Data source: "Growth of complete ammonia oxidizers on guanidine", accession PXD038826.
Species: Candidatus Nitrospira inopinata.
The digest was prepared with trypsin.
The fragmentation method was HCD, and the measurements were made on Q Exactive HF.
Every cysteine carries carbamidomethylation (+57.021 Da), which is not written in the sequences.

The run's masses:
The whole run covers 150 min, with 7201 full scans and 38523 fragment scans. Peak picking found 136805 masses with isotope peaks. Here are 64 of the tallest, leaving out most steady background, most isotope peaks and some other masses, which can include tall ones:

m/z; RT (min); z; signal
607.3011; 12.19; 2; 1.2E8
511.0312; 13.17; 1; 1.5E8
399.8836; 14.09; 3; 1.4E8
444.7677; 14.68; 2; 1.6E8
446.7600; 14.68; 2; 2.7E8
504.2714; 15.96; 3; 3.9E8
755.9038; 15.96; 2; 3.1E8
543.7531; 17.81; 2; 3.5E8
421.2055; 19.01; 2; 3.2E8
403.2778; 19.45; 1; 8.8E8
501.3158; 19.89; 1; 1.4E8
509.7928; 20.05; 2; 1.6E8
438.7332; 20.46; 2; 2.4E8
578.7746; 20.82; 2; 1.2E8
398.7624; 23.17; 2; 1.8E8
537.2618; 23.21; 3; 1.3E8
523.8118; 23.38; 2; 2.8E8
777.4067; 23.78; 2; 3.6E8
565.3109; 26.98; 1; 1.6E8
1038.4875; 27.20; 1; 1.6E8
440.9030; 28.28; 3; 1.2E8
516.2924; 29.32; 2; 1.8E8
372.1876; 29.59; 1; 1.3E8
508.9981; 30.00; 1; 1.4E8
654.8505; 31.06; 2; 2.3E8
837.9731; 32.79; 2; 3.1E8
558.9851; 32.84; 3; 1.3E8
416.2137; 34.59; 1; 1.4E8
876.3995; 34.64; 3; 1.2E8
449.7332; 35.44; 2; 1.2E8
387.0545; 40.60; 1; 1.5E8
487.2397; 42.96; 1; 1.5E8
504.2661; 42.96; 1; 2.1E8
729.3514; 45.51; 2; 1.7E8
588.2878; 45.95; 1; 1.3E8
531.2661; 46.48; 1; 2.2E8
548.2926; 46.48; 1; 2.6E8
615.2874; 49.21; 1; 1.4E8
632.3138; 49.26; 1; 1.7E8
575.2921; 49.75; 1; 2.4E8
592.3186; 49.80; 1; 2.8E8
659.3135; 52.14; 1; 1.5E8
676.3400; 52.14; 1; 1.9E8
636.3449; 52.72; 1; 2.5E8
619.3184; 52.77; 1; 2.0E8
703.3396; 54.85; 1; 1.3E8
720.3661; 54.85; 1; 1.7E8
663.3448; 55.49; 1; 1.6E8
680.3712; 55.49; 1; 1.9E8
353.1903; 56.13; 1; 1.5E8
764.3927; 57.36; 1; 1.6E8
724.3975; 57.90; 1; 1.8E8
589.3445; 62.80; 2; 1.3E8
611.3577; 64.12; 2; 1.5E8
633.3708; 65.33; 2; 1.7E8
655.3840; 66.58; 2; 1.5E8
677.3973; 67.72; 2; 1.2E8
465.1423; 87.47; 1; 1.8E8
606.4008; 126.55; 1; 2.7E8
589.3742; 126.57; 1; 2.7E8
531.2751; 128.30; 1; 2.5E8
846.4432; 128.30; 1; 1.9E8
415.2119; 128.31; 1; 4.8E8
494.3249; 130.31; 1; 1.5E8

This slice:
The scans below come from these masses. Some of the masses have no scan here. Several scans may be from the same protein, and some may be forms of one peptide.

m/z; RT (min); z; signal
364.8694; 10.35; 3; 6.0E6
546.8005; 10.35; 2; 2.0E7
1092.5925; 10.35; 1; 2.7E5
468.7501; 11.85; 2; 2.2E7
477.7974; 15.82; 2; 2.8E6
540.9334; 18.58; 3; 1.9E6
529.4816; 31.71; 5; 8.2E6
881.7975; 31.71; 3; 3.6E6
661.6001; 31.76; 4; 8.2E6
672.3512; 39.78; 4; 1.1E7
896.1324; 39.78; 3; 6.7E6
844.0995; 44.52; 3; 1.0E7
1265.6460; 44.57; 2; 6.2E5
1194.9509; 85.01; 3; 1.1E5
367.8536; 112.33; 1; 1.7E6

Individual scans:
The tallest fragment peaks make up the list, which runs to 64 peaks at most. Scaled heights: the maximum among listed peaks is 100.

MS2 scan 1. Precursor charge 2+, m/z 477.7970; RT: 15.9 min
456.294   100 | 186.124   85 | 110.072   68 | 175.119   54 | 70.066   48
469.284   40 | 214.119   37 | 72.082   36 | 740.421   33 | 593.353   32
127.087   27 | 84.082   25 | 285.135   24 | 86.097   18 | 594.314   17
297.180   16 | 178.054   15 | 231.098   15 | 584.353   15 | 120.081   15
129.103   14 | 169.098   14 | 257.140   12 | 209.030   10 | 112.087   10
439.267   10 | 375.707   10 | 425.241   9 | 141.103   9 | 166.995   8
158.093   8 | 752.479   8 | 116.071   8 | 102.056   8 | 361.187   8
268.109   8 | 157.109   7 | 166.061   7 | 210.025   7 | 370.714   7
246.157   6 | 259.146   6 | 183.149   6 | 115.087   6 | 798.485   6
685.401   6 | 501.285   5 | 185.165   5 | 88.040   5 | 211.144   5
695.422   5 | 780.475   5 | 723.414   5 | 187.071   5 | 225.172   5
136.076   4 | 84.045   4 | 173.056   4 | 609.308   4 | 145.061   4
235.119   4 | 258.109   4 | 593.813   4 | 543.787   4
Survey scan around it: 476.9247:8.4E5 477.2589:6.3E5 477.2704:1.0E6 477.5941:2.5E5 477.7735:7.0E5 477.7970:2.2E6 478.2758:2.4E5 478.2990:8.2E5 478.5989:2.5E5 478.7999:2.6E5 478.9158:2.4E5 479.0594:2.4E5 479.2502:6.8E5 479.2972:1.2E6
Possible identities: {"RLGLSGPVR": "secure, 98%"}
Protein: Putative O-methyltransferase, family 2 (NITINOP_3349, A0A0S4KV89, Candidatus Nitrospira)
Fragment matches:
456.294   100 = ? | 186.124   85 = ? | 110.072   68 = ? | 175.119   54 = y1 | 70.066   48 = Imm-P
469.284   40 = precursor-17^2+ | 214.119   37 = ? | 72.082   36 = Imm-V | 740.421   33 = ? | 593.353   32 = ?
127.087   27 = ? | 84.082   25 = ? | 285.135   24 = ? | 86.097   18 = Imm-L/I | 594.314   17 = ?
297.180   16 = ? | 178.054   15 = ? | 231.098   15 = ? | 584.353   15 = b6 | 120.081   15 = ?
129.103   14 = ? | 169.098   14 = ? | 257.140   12 = ? | 209.030   10 = ? | 112.087   10 = Imm-R-17
439.267   10 = ? | 375.707   10 = ? | 425.241   9 = ? | 141.103   9 = ? | 166.995   8 = ?
158.093   8 = y1-17 | 752.479   8 = a8 | 116.071   8 = ? | 102.056   8 = ? | 361.187   8 = ?
268.109   8 = ? | 157.109   7 = y1-18 | 166.061   7 = ? | 210.025   7 = ? | 370.714   7 = ?
246.157   6 = ? | 259.146   6 = ? | 183.149   6 = ? | 115.087   6 = ? | 798.485   6 = y8
685.401   6 = y7 | 501.285   5 = ? | 185.165   5 = ? | 88.040   5 = ? | 211.144   5 = ?
695.422   5 = ? | 780.475   5 = b8 | 723.414   5 = ? | 187.071   5 = ? | 225.172   5 = ?
136.076   4 = ? | 84.045   4 = ? | 173.056   4 = ? | 609.308   4 = ? | 145.061   4 = ?
235.119   4 = ? | 258.109   4 = ? | 593.813   4 = ? | 543.787   4 = ?

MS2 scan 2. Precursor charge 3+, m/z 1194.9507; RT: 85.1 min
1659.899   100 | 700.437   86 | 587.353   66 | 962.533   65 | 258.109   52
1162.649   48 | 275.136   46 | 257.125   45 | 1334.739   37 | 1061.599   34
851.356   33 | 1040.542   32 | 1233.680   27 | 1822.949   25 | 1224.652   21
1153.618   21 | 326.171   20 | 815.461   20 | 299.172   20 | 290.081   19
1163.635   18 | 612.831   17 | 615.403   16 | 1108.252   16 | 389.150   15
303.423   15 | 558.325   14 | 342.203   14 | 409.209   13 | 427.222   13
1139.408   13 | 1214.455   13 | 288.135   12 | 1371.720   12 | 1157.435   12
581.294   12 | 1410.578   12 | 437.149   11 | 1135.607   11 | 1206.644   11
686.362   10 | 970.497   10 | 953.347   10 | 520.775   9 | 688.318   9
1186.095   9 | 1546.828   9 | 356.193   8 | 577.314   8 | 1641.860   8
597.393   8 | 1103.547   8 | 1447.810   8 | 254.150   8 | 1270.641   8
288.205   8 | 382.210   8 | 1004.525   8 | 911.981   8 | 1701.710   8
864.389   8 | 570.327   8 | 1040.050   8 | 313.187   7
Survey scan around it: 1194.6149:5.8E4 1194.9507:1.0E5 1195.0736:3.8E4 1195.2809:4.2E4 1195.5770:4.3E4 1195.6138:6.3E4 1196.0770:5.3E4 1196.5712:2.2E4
Possible identities: {"LLDLGGGAGTNAIAFCEVYPDLTATVFDLPTTLR with an M+1 precursor": "secure, 99%"}
Protein: Putative O-methyltransferase, family 2 (NITINOP_3349, A0A0S4KV89, Candidatus Nitrospira)
Fragment matches:
1659.899   100 = y15 | 700.437   86 = y6 | 587.353   66 = y5 | 962.533   65 = y8 | 258.109   52 = ?
1162.649   48 = y10 | 275.136   46 = ? | 257.125   45 = ? | 1334.739   37 = y12 | 1061.599   34 = y9
851.356   33 = ? | 1040.542   32 = b12 | 1233.680   27 = y11 | 1822.949   25 = y16 | 1224.652   21 = b14
1153.618   21 = b13 | 326.171   20 = PDL internal | 815.461   20 = y7 | 299.172   20 = NAI internal | 290.081   19 = CE internal
1163.635   18 = ? | 612.831   17 = ? | 615.403   16 = ? | 1108.252   16 = ? | 389.150   15 = CEV internal
303.423   15 = ? | 558.325   14 = ? | 342.203   14 = b3 | 409.209   13 = ? | 427.222   13 = PDLT internal
1139.408   13 = ? | 1214.455   13 = ? | 288.135   12 = ? | 1371.720   12 = b15 | 1157.435   12 = ?
581.294   12 = ? | 1410.578   12 = ? | 437.149   11 = FCE internal | 1135.607   11 = b13-18 | 1206.644   11 = b14-18
686.362   10 = ? | 970.497   10 = ? | 953.347   10 = ? | 520.775   9 = ? | 688.318   9 = ?
1186.095   9 = ? | 1546.828   9 = ? | 356.193   8 = ? | 577.314   8 = ? | 1641.860   8 = y15-18
597.393   8 = ? | 1103.547   8 = ? | 1447.810   8 = y13 | 254.150   8 = ? | 1270.641   8 = ?
288.205   8 = y2 | 382.210   8 = ? | 1004.525   8 = ? | 911.981   8 = y16^2+ | 1701.710   8 = ?
864.389   8 = ? | 570.327   8 = y5-17 | 1040.050   8 = ? | 313.187   7 = ?

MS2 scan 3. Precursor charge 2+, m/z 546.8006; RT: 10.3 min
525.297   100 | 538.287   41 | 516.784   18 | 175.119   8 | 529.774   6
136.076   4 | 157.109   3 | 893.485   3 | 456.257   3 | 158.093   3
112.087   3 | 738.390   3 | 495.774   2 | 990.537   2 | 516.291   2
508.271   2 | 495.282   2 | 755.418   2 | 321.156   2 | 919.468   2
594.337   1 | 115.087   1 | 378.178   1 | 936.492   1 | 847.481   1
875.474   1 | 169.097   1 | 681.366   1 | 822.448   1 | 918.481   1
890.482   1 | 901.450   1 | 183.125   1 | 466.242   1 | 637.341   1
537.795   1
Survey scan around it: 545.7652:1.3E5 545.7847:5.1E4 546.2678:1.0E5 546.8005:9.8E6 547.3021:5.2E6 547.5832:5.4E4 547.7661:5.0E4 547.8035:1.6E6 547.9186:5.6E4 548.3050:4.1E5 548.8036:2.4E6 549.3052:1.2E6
Possible identities: {"RAVEK[Carbamyl]AGYR": "probable, 85%", "something unlisted": "outside chance, 15%"}
Protein: Hemerythrin-like domain-containing protein (NITINOP_0167, A0A0S4KLA6, Candidatus Nitrospira)
Fragment matches:
525.297   100 = ? | 538.287   41 = precursor-17^2+ | 516.784   18 = ? | 175.119   8 = y1 | 529.774   6 = ?
136.076   4 = Imm-Y | 157.109   3 = y1-18 | 893.485   3 = ? | 456.257   3 = b4 | 158.093   3 = y1-17
112.087   3 = Imm-R-17 | 738.390   3 = b7-17 | 495.774   2 = ? | 990.537   2 = ? | 516.291   2 = ?
508.271   2 = ? | 495.282   2 = ? | 755.418   2 = b7 | 321.156   2 = y2-17 | 919.468   2 = y8-17
594.337   1 = ? | 115.087   1 = ? | 378.178   1 = y3-17 | 936.492   1 = y8 | 847.481   1 = ?
875.474   1 = ? | 169.097   1 = ? | 681.366   1 = b6-17 | 822.448   1 = ? | 918.481   1 = b8
890.482   1 = a8 | 901.450   1 = b8-17 | 183.125   1 = ? | 466.242   1 = y4 | 637.341   1 = y5
537.795   1 = precursor-18^2+

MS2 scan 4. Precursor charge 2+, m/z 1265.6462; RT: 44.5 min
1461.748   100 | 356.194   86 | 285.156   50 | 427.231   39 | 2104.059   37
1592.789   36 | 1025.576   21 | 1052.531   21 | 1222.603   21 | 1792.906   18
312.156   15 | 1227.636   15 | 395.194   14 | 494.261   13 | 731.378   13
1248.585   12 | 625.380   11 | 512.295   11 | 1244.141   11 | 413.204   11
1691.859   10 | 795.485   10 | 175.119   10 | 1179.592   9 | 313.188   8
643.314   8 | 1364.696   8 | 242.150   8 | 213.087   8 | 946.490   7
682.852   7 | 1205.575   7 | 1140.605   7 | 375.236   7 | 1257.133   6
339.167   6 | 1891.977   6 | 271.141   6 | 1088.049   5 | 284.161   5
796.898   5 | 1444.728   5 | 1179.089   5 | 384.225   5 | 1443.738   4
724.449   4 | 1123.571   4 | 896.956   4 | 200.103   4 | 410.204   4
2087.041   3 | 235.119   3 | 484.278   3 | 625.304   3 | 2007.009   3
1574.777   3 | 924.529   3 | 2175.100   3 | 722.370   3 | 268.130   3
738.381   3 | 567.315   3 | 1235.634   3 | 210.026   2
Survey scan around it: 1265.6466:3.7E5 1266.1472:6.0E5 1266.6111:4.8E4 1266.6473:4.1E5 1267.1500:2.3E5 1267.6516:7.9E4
Possible identities: {"[Carbamyl]-LQAAPDVTVMPHSDTEAVIHTVR": "probable, 85%", "something unlisted": "outside chance, 15%"}
Protein: Hemerythrin-like domain-containing protein (NITINOP_0167, A0A0S4KLA6, Candidatus Nitrospira)
Fragment matches:
1461.748   100 = y13 | 356.194   86 = b3 | 285.156   50 = b2 | 427.231   39 = b4 | 2104.059   37 = y19
1592.789   36 = y14 | 1025.576   21 = y9 | 1052.531   21 = y19^2+ | 1222.603   21 = ? | 1792.906   18 = y16
312.156   15 = PDV internal | 1227.636   15 = y11 | 395.194   14 = ? | 494.261   13 = ? | 731.378   13 = y13^2+
1248.585   12 = ? | 625.380   11 = y5 | 512.295   11 = y4 | 1244.141   11 = ? | 413.204   11 = PDVT internal
1691.859   10 = y15 | 795.485   10 = y7 | 175.119   10 = y1 | 1179.592   9 = y22-17^2+ isotope | 313.188   8 = ?
643.314   8 = PDVTVM internal | 1364.696   8 = y12 | 242.150   8 = ? | 213.087   8 = PD internal | 946.490   7 = y17^2+
682.852   7 = y12^2+ | 1205.575   7 = ? | 1140.605   7 = y10 | 375.236   7 = y3 | 1257.133   6 = precursor-17^2+
339.167   6 = b3-17 | 1891.977   6 = y17 | 271.141   6 = QAA internal | 1088.049   5 = y20^2+ | 284.161   5 = ?
796.898   5 = y14^2+ | 1444.728   5 = y13-17 | 1179.089   5 = y22-17^2+ | 384.225   5 = ? | 1443.738   4 = y13-18
724.449   4 = y6 | 1123.571   4 = y21^2+ | 896.956   4 = y16^2+ | 200.103   4 = QA internal | 410.204   4 = b4-17
2087.041   3 = y19-17 | 235.119   3 = PH internal | 484.278   3 = ? | 625.304   3 = ? | 2007.009   3 = y18
1574.777   3 = y14-18 | 924.529   3 = y8 | 2175.100   3 = y20 | 722.370   3 = y13-18^2+ | 268.130   3 = b2-17
738.381   3 = b7 | 567.315   3 = ? | 1235.634   3 = ? | 210.026   2 = ?

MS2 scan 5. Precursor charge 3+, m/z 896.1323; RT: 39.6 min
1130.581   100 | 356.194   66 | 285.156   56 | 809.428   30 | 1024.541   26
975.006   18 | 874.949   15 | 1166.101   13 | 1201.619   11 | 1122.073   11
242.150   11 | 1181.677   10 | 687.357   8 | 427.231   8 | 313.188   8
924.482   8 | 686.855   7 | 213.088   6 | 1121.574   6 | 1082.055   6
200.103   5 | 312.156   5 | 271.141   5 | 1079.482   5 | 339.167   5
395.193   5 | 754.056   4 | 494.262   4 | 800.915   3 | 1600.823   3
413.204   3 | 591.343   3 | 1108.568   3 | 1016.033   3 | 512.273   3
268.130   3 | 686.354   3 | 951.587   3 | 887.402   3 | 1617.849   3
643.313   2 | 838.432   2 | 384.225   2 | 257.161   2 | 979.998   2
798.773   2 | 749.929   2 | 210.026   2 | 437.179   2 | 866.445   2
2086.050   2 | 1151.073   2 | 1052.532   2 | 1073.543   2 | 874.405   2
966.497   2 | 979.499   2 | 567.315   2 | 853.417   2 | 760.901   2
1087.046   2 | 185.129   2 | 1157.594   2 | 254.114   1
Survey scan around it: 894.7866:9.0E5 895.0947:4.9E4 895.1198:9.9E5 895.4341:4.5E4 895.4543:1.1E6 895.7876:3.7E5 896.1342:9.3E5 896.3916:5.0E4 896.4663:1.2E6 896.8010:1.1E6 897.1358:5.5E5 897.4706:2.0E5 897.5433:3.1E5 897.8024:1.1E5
Relative to scan 4, the neutral mass is about 156.10 Da heavier. Shared peaks include scan 4's b2, b3 and b4. Moved by the same mass, divided by the ion's charge: that scan's y7 to 951.587 (y8 here), y9 to 1181.677 (y10 here), y12^2+ to 760.901 (y13^2+ here), y13 to 1617.849 (y14 here), y13^2+ to 809.428 (y14^2+ here).
Possible identities: {"[Carbamyl]-LQAAPDVTVMPHSDTEAVIHTVRR": "probable, 85%", "something unlisted": "outside chance, 15%"}
Protein: Hemerythrin-like domain-containing protein (NITINOP_0167, A0A0S4KLA6, Candidatus Nitrospira)
Fragment matches:
1130.581   100 = y20^2+ | 356.194   66 = b3 | 285.156   56 = b2 | 809.428   30 = y14^2+ | 1024.541   26 = y18^2+
975.006   18 = y17^2+ | 874.949   15 = y15^2+ | 1166.101   13 = y21^2+ | 1201.619   11 = y22^2+ | 1122.073   11 = y20-17^2+
242.150   11 = ? | 1181.677   10 = y10 | 687.357   8 = ? | 427.231   8 = b4 | 313.188   8 = ?
924.482   8 = y16^2+ | 686.855   7 = ? | 213.088   6 = PD internal | 1121.574   6 = y20-18^2+ | 1082.055   6 = y19^2+
200.103   5 = QA internal | 312.156   5 = PDV internal | 271.141   5 = QAA internal | 1079.482   5 = ? | 339.167   5 = b3-17
395.193   5 = ? | 754.056   4 = ? | 494.262   4 = ? | 800.915   3 = y14-17^2+ | 1600.823   3 = y14-17
413.204   3 = PDVT internal | 591.343   3 = y10^2+ | 1108.568   3 = ? | 1016.033   3 = y18-17^2+ | 512.273   3 = PDVTV internal
268.130   3 = b2-17 | 686.354   3 = ? | 951.587   3 = y8 | 887.402   3 = ? | 1617.849   3 = y14
643.313   2 = PDVTVM internal | 838.432   2 = ? | 384.225   2 = ? | 257.161   2 = a2 | 979.998   2 = ?
798.773   2 = ? | 749.929   2 = ? | 210.026   2 = ? | 437.179   2 = PHSD internal | 866.445   2 = ?
2086.050   2 = ? | 1151.073   2 = ? | 1052.532   2 = ? | 1073.543   2 = y19-17^2+ | 874.405   2 = ?
966.497   2 = y17-17^2+ | 979.499   2 = ? | 567.315   2 = ? | 853.417   2 = ? | 760.901   2 = y13^2+
1087.046   2 = ? | 185.129   2 = ? | 1157.594   2 = y21-17^2+ | 254.114   1 = ?

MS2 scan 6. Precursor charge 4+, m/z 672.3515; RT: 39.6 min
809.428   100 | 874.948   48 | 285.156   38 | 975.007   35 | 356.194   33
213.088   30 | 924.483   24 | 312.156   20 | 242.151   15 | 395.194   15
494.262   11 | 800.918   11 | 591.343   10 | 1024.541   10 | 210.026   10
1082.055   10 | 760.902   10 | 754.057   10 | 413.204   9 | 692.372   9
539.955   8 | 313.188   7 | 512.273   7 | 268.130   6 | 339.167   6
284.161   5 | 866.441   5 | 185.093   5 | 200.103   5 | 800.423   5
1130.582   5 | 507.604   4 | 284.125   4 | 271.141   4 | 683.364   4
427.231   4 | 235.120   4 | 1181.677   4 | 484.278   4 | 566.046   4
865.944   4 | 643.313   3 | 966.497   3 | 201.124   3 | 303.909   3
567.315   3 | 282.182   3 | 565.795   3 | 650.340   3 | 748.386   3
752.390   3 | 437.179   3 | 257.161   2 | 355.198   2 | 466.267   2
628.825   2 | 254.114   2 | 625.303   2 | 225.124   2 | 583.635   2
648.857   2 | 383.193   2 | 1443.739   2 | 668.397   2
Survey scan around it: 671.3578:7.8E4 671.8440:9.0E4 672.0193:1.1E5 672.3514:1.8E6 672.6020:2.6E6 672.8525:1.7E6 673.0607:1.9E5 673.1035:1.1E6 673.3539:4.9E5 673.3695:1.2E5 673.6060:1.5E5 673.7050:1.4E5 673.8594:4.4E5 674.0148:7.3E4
Same neutral mass as scan 5, at another charge and at about the same time. Recurring here: that scan's y13^2+, y14^2+, y15^2+, y16^2+, y17^2+, y18^2+, y19^2+ and y20^2+.
Possible identities: {"[Carbamyl]-LQAAPDVTVMPHSDTEAVIHTVRR": "favoured, 65%", "something unlisted": "outside chance, 35%"}
Protein: Hemerythrin-like domain-containing protein (NITINOP_0167, A0A0S4KLA6, Candidatus Nitrospira), if the peptide is right
Fragment matches:
809.428   100 = y14^2+ | 874.948   48 = y15^2+ | 285.156   38 = b2 | 975.007   35 = y17^2+ | 356.194   33 = b3
213.088   30 = PD internal | 924.483   24 = y16^2+ | 312.156   20 = PDV internal | 242.151   15 = ? | 395.194   15 = ?
494.262   11 = ? | 800.918   11 = y14-17^2+ | 591.343   10 = y10^2+ | 1024.541   10 = y18^2+ | 210.026   10 = ?
1082.055   10 = y19^2+ | 760.902   10 = y13^2+ | 754.057   10 = y20^3+ | 413.204   9 = PDVT internal | 692.372   9 = y12^2+
539.955   8 = y14^3+ | 313.188   7 = ? | 512.273   7 = PDVTV internal | 268.130   6 = b2-17 | 339.167   6 = b3-17
284.161   5 = ? | 866.441   5 = y15-17^2+ | 185.093   5 = PD-28 internal | 200.103   5 = QA internal | 800.423   5 = y14-18^2+
1130.582   5 = y20^2+ | 507.604   4 = y13^3+ | 284.125   4 = APD internal | 271.141   4 = QAA internal | 683.364   4 = y18^3+
427.231   4 = b4 | 235.120   4 = PH internal | 1181.677   4 = y10 | 484.278   4 = ? | 566.046   4 = ?
865.944   4 = y15-18^2+ | 643.313   3 = PDVTVM internal | 966.497   3 = y17-17^2+ | 201.124   3 = VT internal | 303.909   3 = ?
567.315   3 = ? | 282.182   3 = ? | 565.795   3 = ? | 650.340   3 = y17^3+ | 748.386   3 = ?
752.390   3 = y13-17^2+ | 437.179   3 = PHSD internal | 257.161   2 = a2 | 355.198   2 = ? | 466.267   2 = ?
628.825   2 = ? | 254.114   2 = ? | 625.303   2 = ? | 225.124   2 = ? | 583.635   2 = y15^3+
648.857   2 = y11^2+ | 383.193   2 = APDV internal | 1443.739   2 = ? | 668.397   2 = y5

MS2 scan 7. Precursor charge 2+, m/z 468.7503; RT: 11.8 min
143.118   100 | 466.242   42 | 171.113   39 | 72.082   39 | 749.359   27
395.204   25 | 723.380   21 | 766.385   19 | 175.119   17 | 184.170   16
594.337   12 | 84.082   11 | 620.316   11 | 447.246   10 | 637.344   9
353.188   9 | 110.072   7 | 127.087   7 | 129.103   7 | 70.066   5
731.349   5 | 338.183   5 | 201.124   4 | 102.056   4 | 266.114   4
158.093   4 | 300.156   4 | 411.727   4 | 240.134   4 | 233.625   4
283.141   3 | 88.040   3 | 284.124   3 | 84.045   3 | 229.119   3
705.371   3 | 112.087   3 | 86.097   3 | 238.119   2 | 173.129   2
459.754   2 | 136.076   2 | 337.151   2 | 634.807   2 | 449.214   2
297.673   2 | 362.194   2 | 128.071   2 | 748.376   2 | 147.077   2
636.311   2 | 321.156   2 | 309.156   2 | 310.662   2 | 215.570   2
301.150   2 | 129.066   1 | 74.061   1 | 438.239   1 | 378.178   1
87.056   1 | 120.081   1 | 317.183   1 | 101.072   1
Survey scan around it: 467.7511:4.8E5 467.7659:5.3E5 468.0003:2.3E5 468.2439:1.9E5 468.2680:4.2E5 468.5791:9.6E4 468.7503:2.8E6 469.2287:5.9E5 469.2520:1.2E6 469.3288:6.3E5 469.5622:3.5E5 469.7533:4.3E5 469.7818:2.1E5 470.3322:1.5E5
Possible identities: not identified

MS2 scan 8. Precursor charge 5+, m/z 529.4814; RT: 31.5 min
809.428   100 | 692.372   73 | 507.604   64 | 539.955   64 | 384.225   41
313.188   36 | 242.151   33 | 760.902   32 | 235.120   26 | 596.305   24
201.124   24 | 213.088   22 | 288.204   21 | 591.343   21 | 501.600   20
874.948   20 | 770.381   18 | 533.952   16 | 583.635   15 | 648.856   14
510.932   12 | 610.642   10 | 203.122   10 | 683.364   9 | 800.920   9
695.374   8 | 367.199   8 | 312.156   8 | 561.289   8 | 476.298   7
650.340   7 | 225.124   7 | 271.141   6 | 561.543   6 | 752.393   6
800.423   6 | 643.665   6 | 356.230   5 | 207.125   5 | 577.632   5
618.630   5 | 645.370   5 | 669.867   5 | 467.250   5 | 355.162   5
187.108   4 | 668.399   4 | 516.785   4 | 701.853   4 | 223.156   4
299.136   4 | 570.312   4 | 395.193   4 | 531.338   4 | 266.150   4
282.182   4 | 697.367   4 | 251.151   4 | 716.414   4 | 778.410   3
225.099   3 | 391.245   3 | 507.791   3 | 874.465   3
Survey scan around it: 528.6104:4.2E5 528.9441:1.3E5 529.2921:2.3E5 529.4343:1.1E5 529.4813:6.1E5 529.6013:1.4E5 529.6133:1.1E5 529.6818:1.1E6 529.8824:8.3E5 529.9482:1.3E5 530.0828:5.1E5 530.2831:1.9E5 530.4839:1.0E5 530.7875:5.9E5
Relative to scan 5, this peptide measures about 43.00 Da lighter. Recurring here: that scan's y10^2+, y13^2+, y14^2+ and y15^2+. Moved by the same mass: that scan's b2 to 242.151, b3 to 313.188, b4 to 384.225.
Possible identities: {"LQAAPDVTVMPHSDTEAVIHTVRR": "secure, 99%"}
Protein: Hemerythrin-like domain-containing protein (NITINOP_0167, A0A0S4KLA6, Candidatus Nitrospira)
Fragment matches:
809.428   100 = y14^2+ | 692.372   73 = y12^2+ | 507.604   64 = y13^3+ | 539.955   64 = y14^3+ | 384.225   41 = b4
313.188   36 = b3 | 242.151   33 = b2 | 760.902   32 = y13^2+ | 235.120   26 = PH internal | 596.305   24 = b6
201.124   24 = VT internal | 213.088   22 = PD internal | 288.204   21 = ? | 591.343   21 = y10^2+ | 501.600   20 = ?
874.948   20 = y15^2+ | 770.381   18 = ? | 533.952   16 = ? | 583.635   15 = y15^3+ | 648.856   14 = y11^2+
510.932   12 = ? | 610.642   10 = ? | 203.122   10 = ? | 683.364   9 = y18^3+ | 800.920   9 = y14-17^2+
695.374   8 = b7 | 367.199   8 = b4-17 | 312.156   8 = PDV internal | 561.289   8 = ? | 476.298   7 = y8^2+
650.340   7 = y17^3+ | 225.124   7 = b2-17 | 271.141   6 = QAA internal | 561.543   6 = ? | 752.393   6 = y13-17^2+
800.423   6 = y14-18^2+ | 643.665   6 = ? | 356.230   5 = a4 | 207.125   5 = PH-28 internal | 577.632   5 = ?
618.630   5 = ? | 645.370   5 = ? | 669.867   5 = ? | 467.250   5 = ? | 355.162   5 = AAPD internal
187.108   4 = ? | 668.399   4 = y5 | 516.785   4 = ? | 701.853   4 = ? | 223.156   4 = IH-28 internal
299.136   4 = ? | 570.312   4 = ? | 395.193   4 = ? | 531.338   4 = y4 | 266.150   4 = ?
282.182   4 = ? | 697.367   4 = ? | 251.151   4 = IH internal | 716.414   4 = ? | 778.410   3 = b8-18
225.099   3 = HS internal | 391.245   3 = y6^2+ | 507.791   3 = ? | 874.465   3 = ?

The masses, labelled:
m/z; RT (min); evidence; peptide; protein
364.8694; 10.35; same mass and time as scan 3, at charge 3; RAVEK[Carbamyl]AGYR; Hemerythrin-like domain-containing protein (A0A0S4KLA6)
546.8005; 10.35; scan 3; RAVEK[Carbamyl]AGYR; Hemerythrin-like domain-containing protein (A0A0S4KLA6)
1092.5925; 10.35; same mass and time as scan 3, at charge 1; RAVEK[Carbamyl]AGYR; Hemerythrin-like domain-containing protein (A0A0S4KLA6)
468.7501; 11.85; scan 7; no label; -
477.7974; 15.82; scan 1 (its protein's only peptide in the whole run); RLGLSGPVR; Putative O-methyltransferase, family 2 (A0A0S4KV89) (rests on one peptide)
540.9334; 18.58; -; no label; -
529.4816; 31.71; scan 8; LQAAPDVTVMPHSDTEAVIHTVRR; Hemerythrin-like domain-containing protein (A0A0S4KLA6)
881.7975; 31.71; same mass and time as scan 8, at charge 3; LQAAPDVTVMPHSDTEAVIHTVRR; Hemerythrin-like domain-containing protein (A0A0S4KLA6)
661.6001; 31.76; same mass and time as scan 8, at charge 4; LQAAPDVTVMPHSDTEAVIHTVRR; Hemerythrin-like domain-containing protein (A0A0S4KLA6)
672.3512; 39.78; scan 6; [Carbamyl]-LQAAPDVTVMPHSDTEAVIHTVRR (uncertain); Hemerythrin-like domain-containing protein (A0A0S4KLA6), if the peptide is right
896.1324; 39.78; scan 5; [Carbamyl]-LQAAPDVTVMPHSDTEAVIHTVRR; Hemerythrin-like domain-containing protein (A0A0S4KLA6)
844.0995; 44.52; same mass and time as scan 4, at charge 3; [Carbamyl]-LQAAPDVTVMPHSDTEAVIHTVR; Hemerythrin-like domain-containing protein (A0A0S4KLA6)
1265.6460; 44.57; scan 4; [Carbamyl]-LQAAPDVTVMPHSDTEAVIHTVR; Hemerythrin-like domain-containing protein (A0A0S4KLA6)
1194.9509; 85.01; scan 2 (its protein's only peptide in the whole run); LLDLGGGAGTNAIAFCEVYPDLTATVFDLPTTLR with an M+1 precursor; Putative O-methyltransferase, family 2 (A0A0S4KV89) (rests on one peptide)
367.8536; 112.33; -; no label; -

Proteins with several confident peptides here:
- Scans 1 and 2: 2 peptides of Putative O-methyltransferase, family 2 (NITINOP_3349, A0A0S4KV89, Candidatus Nitrospira). These scans cover residues 154-196 of its 329 residues.
- Scans 3, 4, 5 and 8: 3 peptides of Hemerythrin-like domain-containing protein (NITINOP_0167, A0A0S4KLA6, Candidatus Nitrospira). These scans cover residues 138-169 of its 172 residues. Scan 6 may belong here too.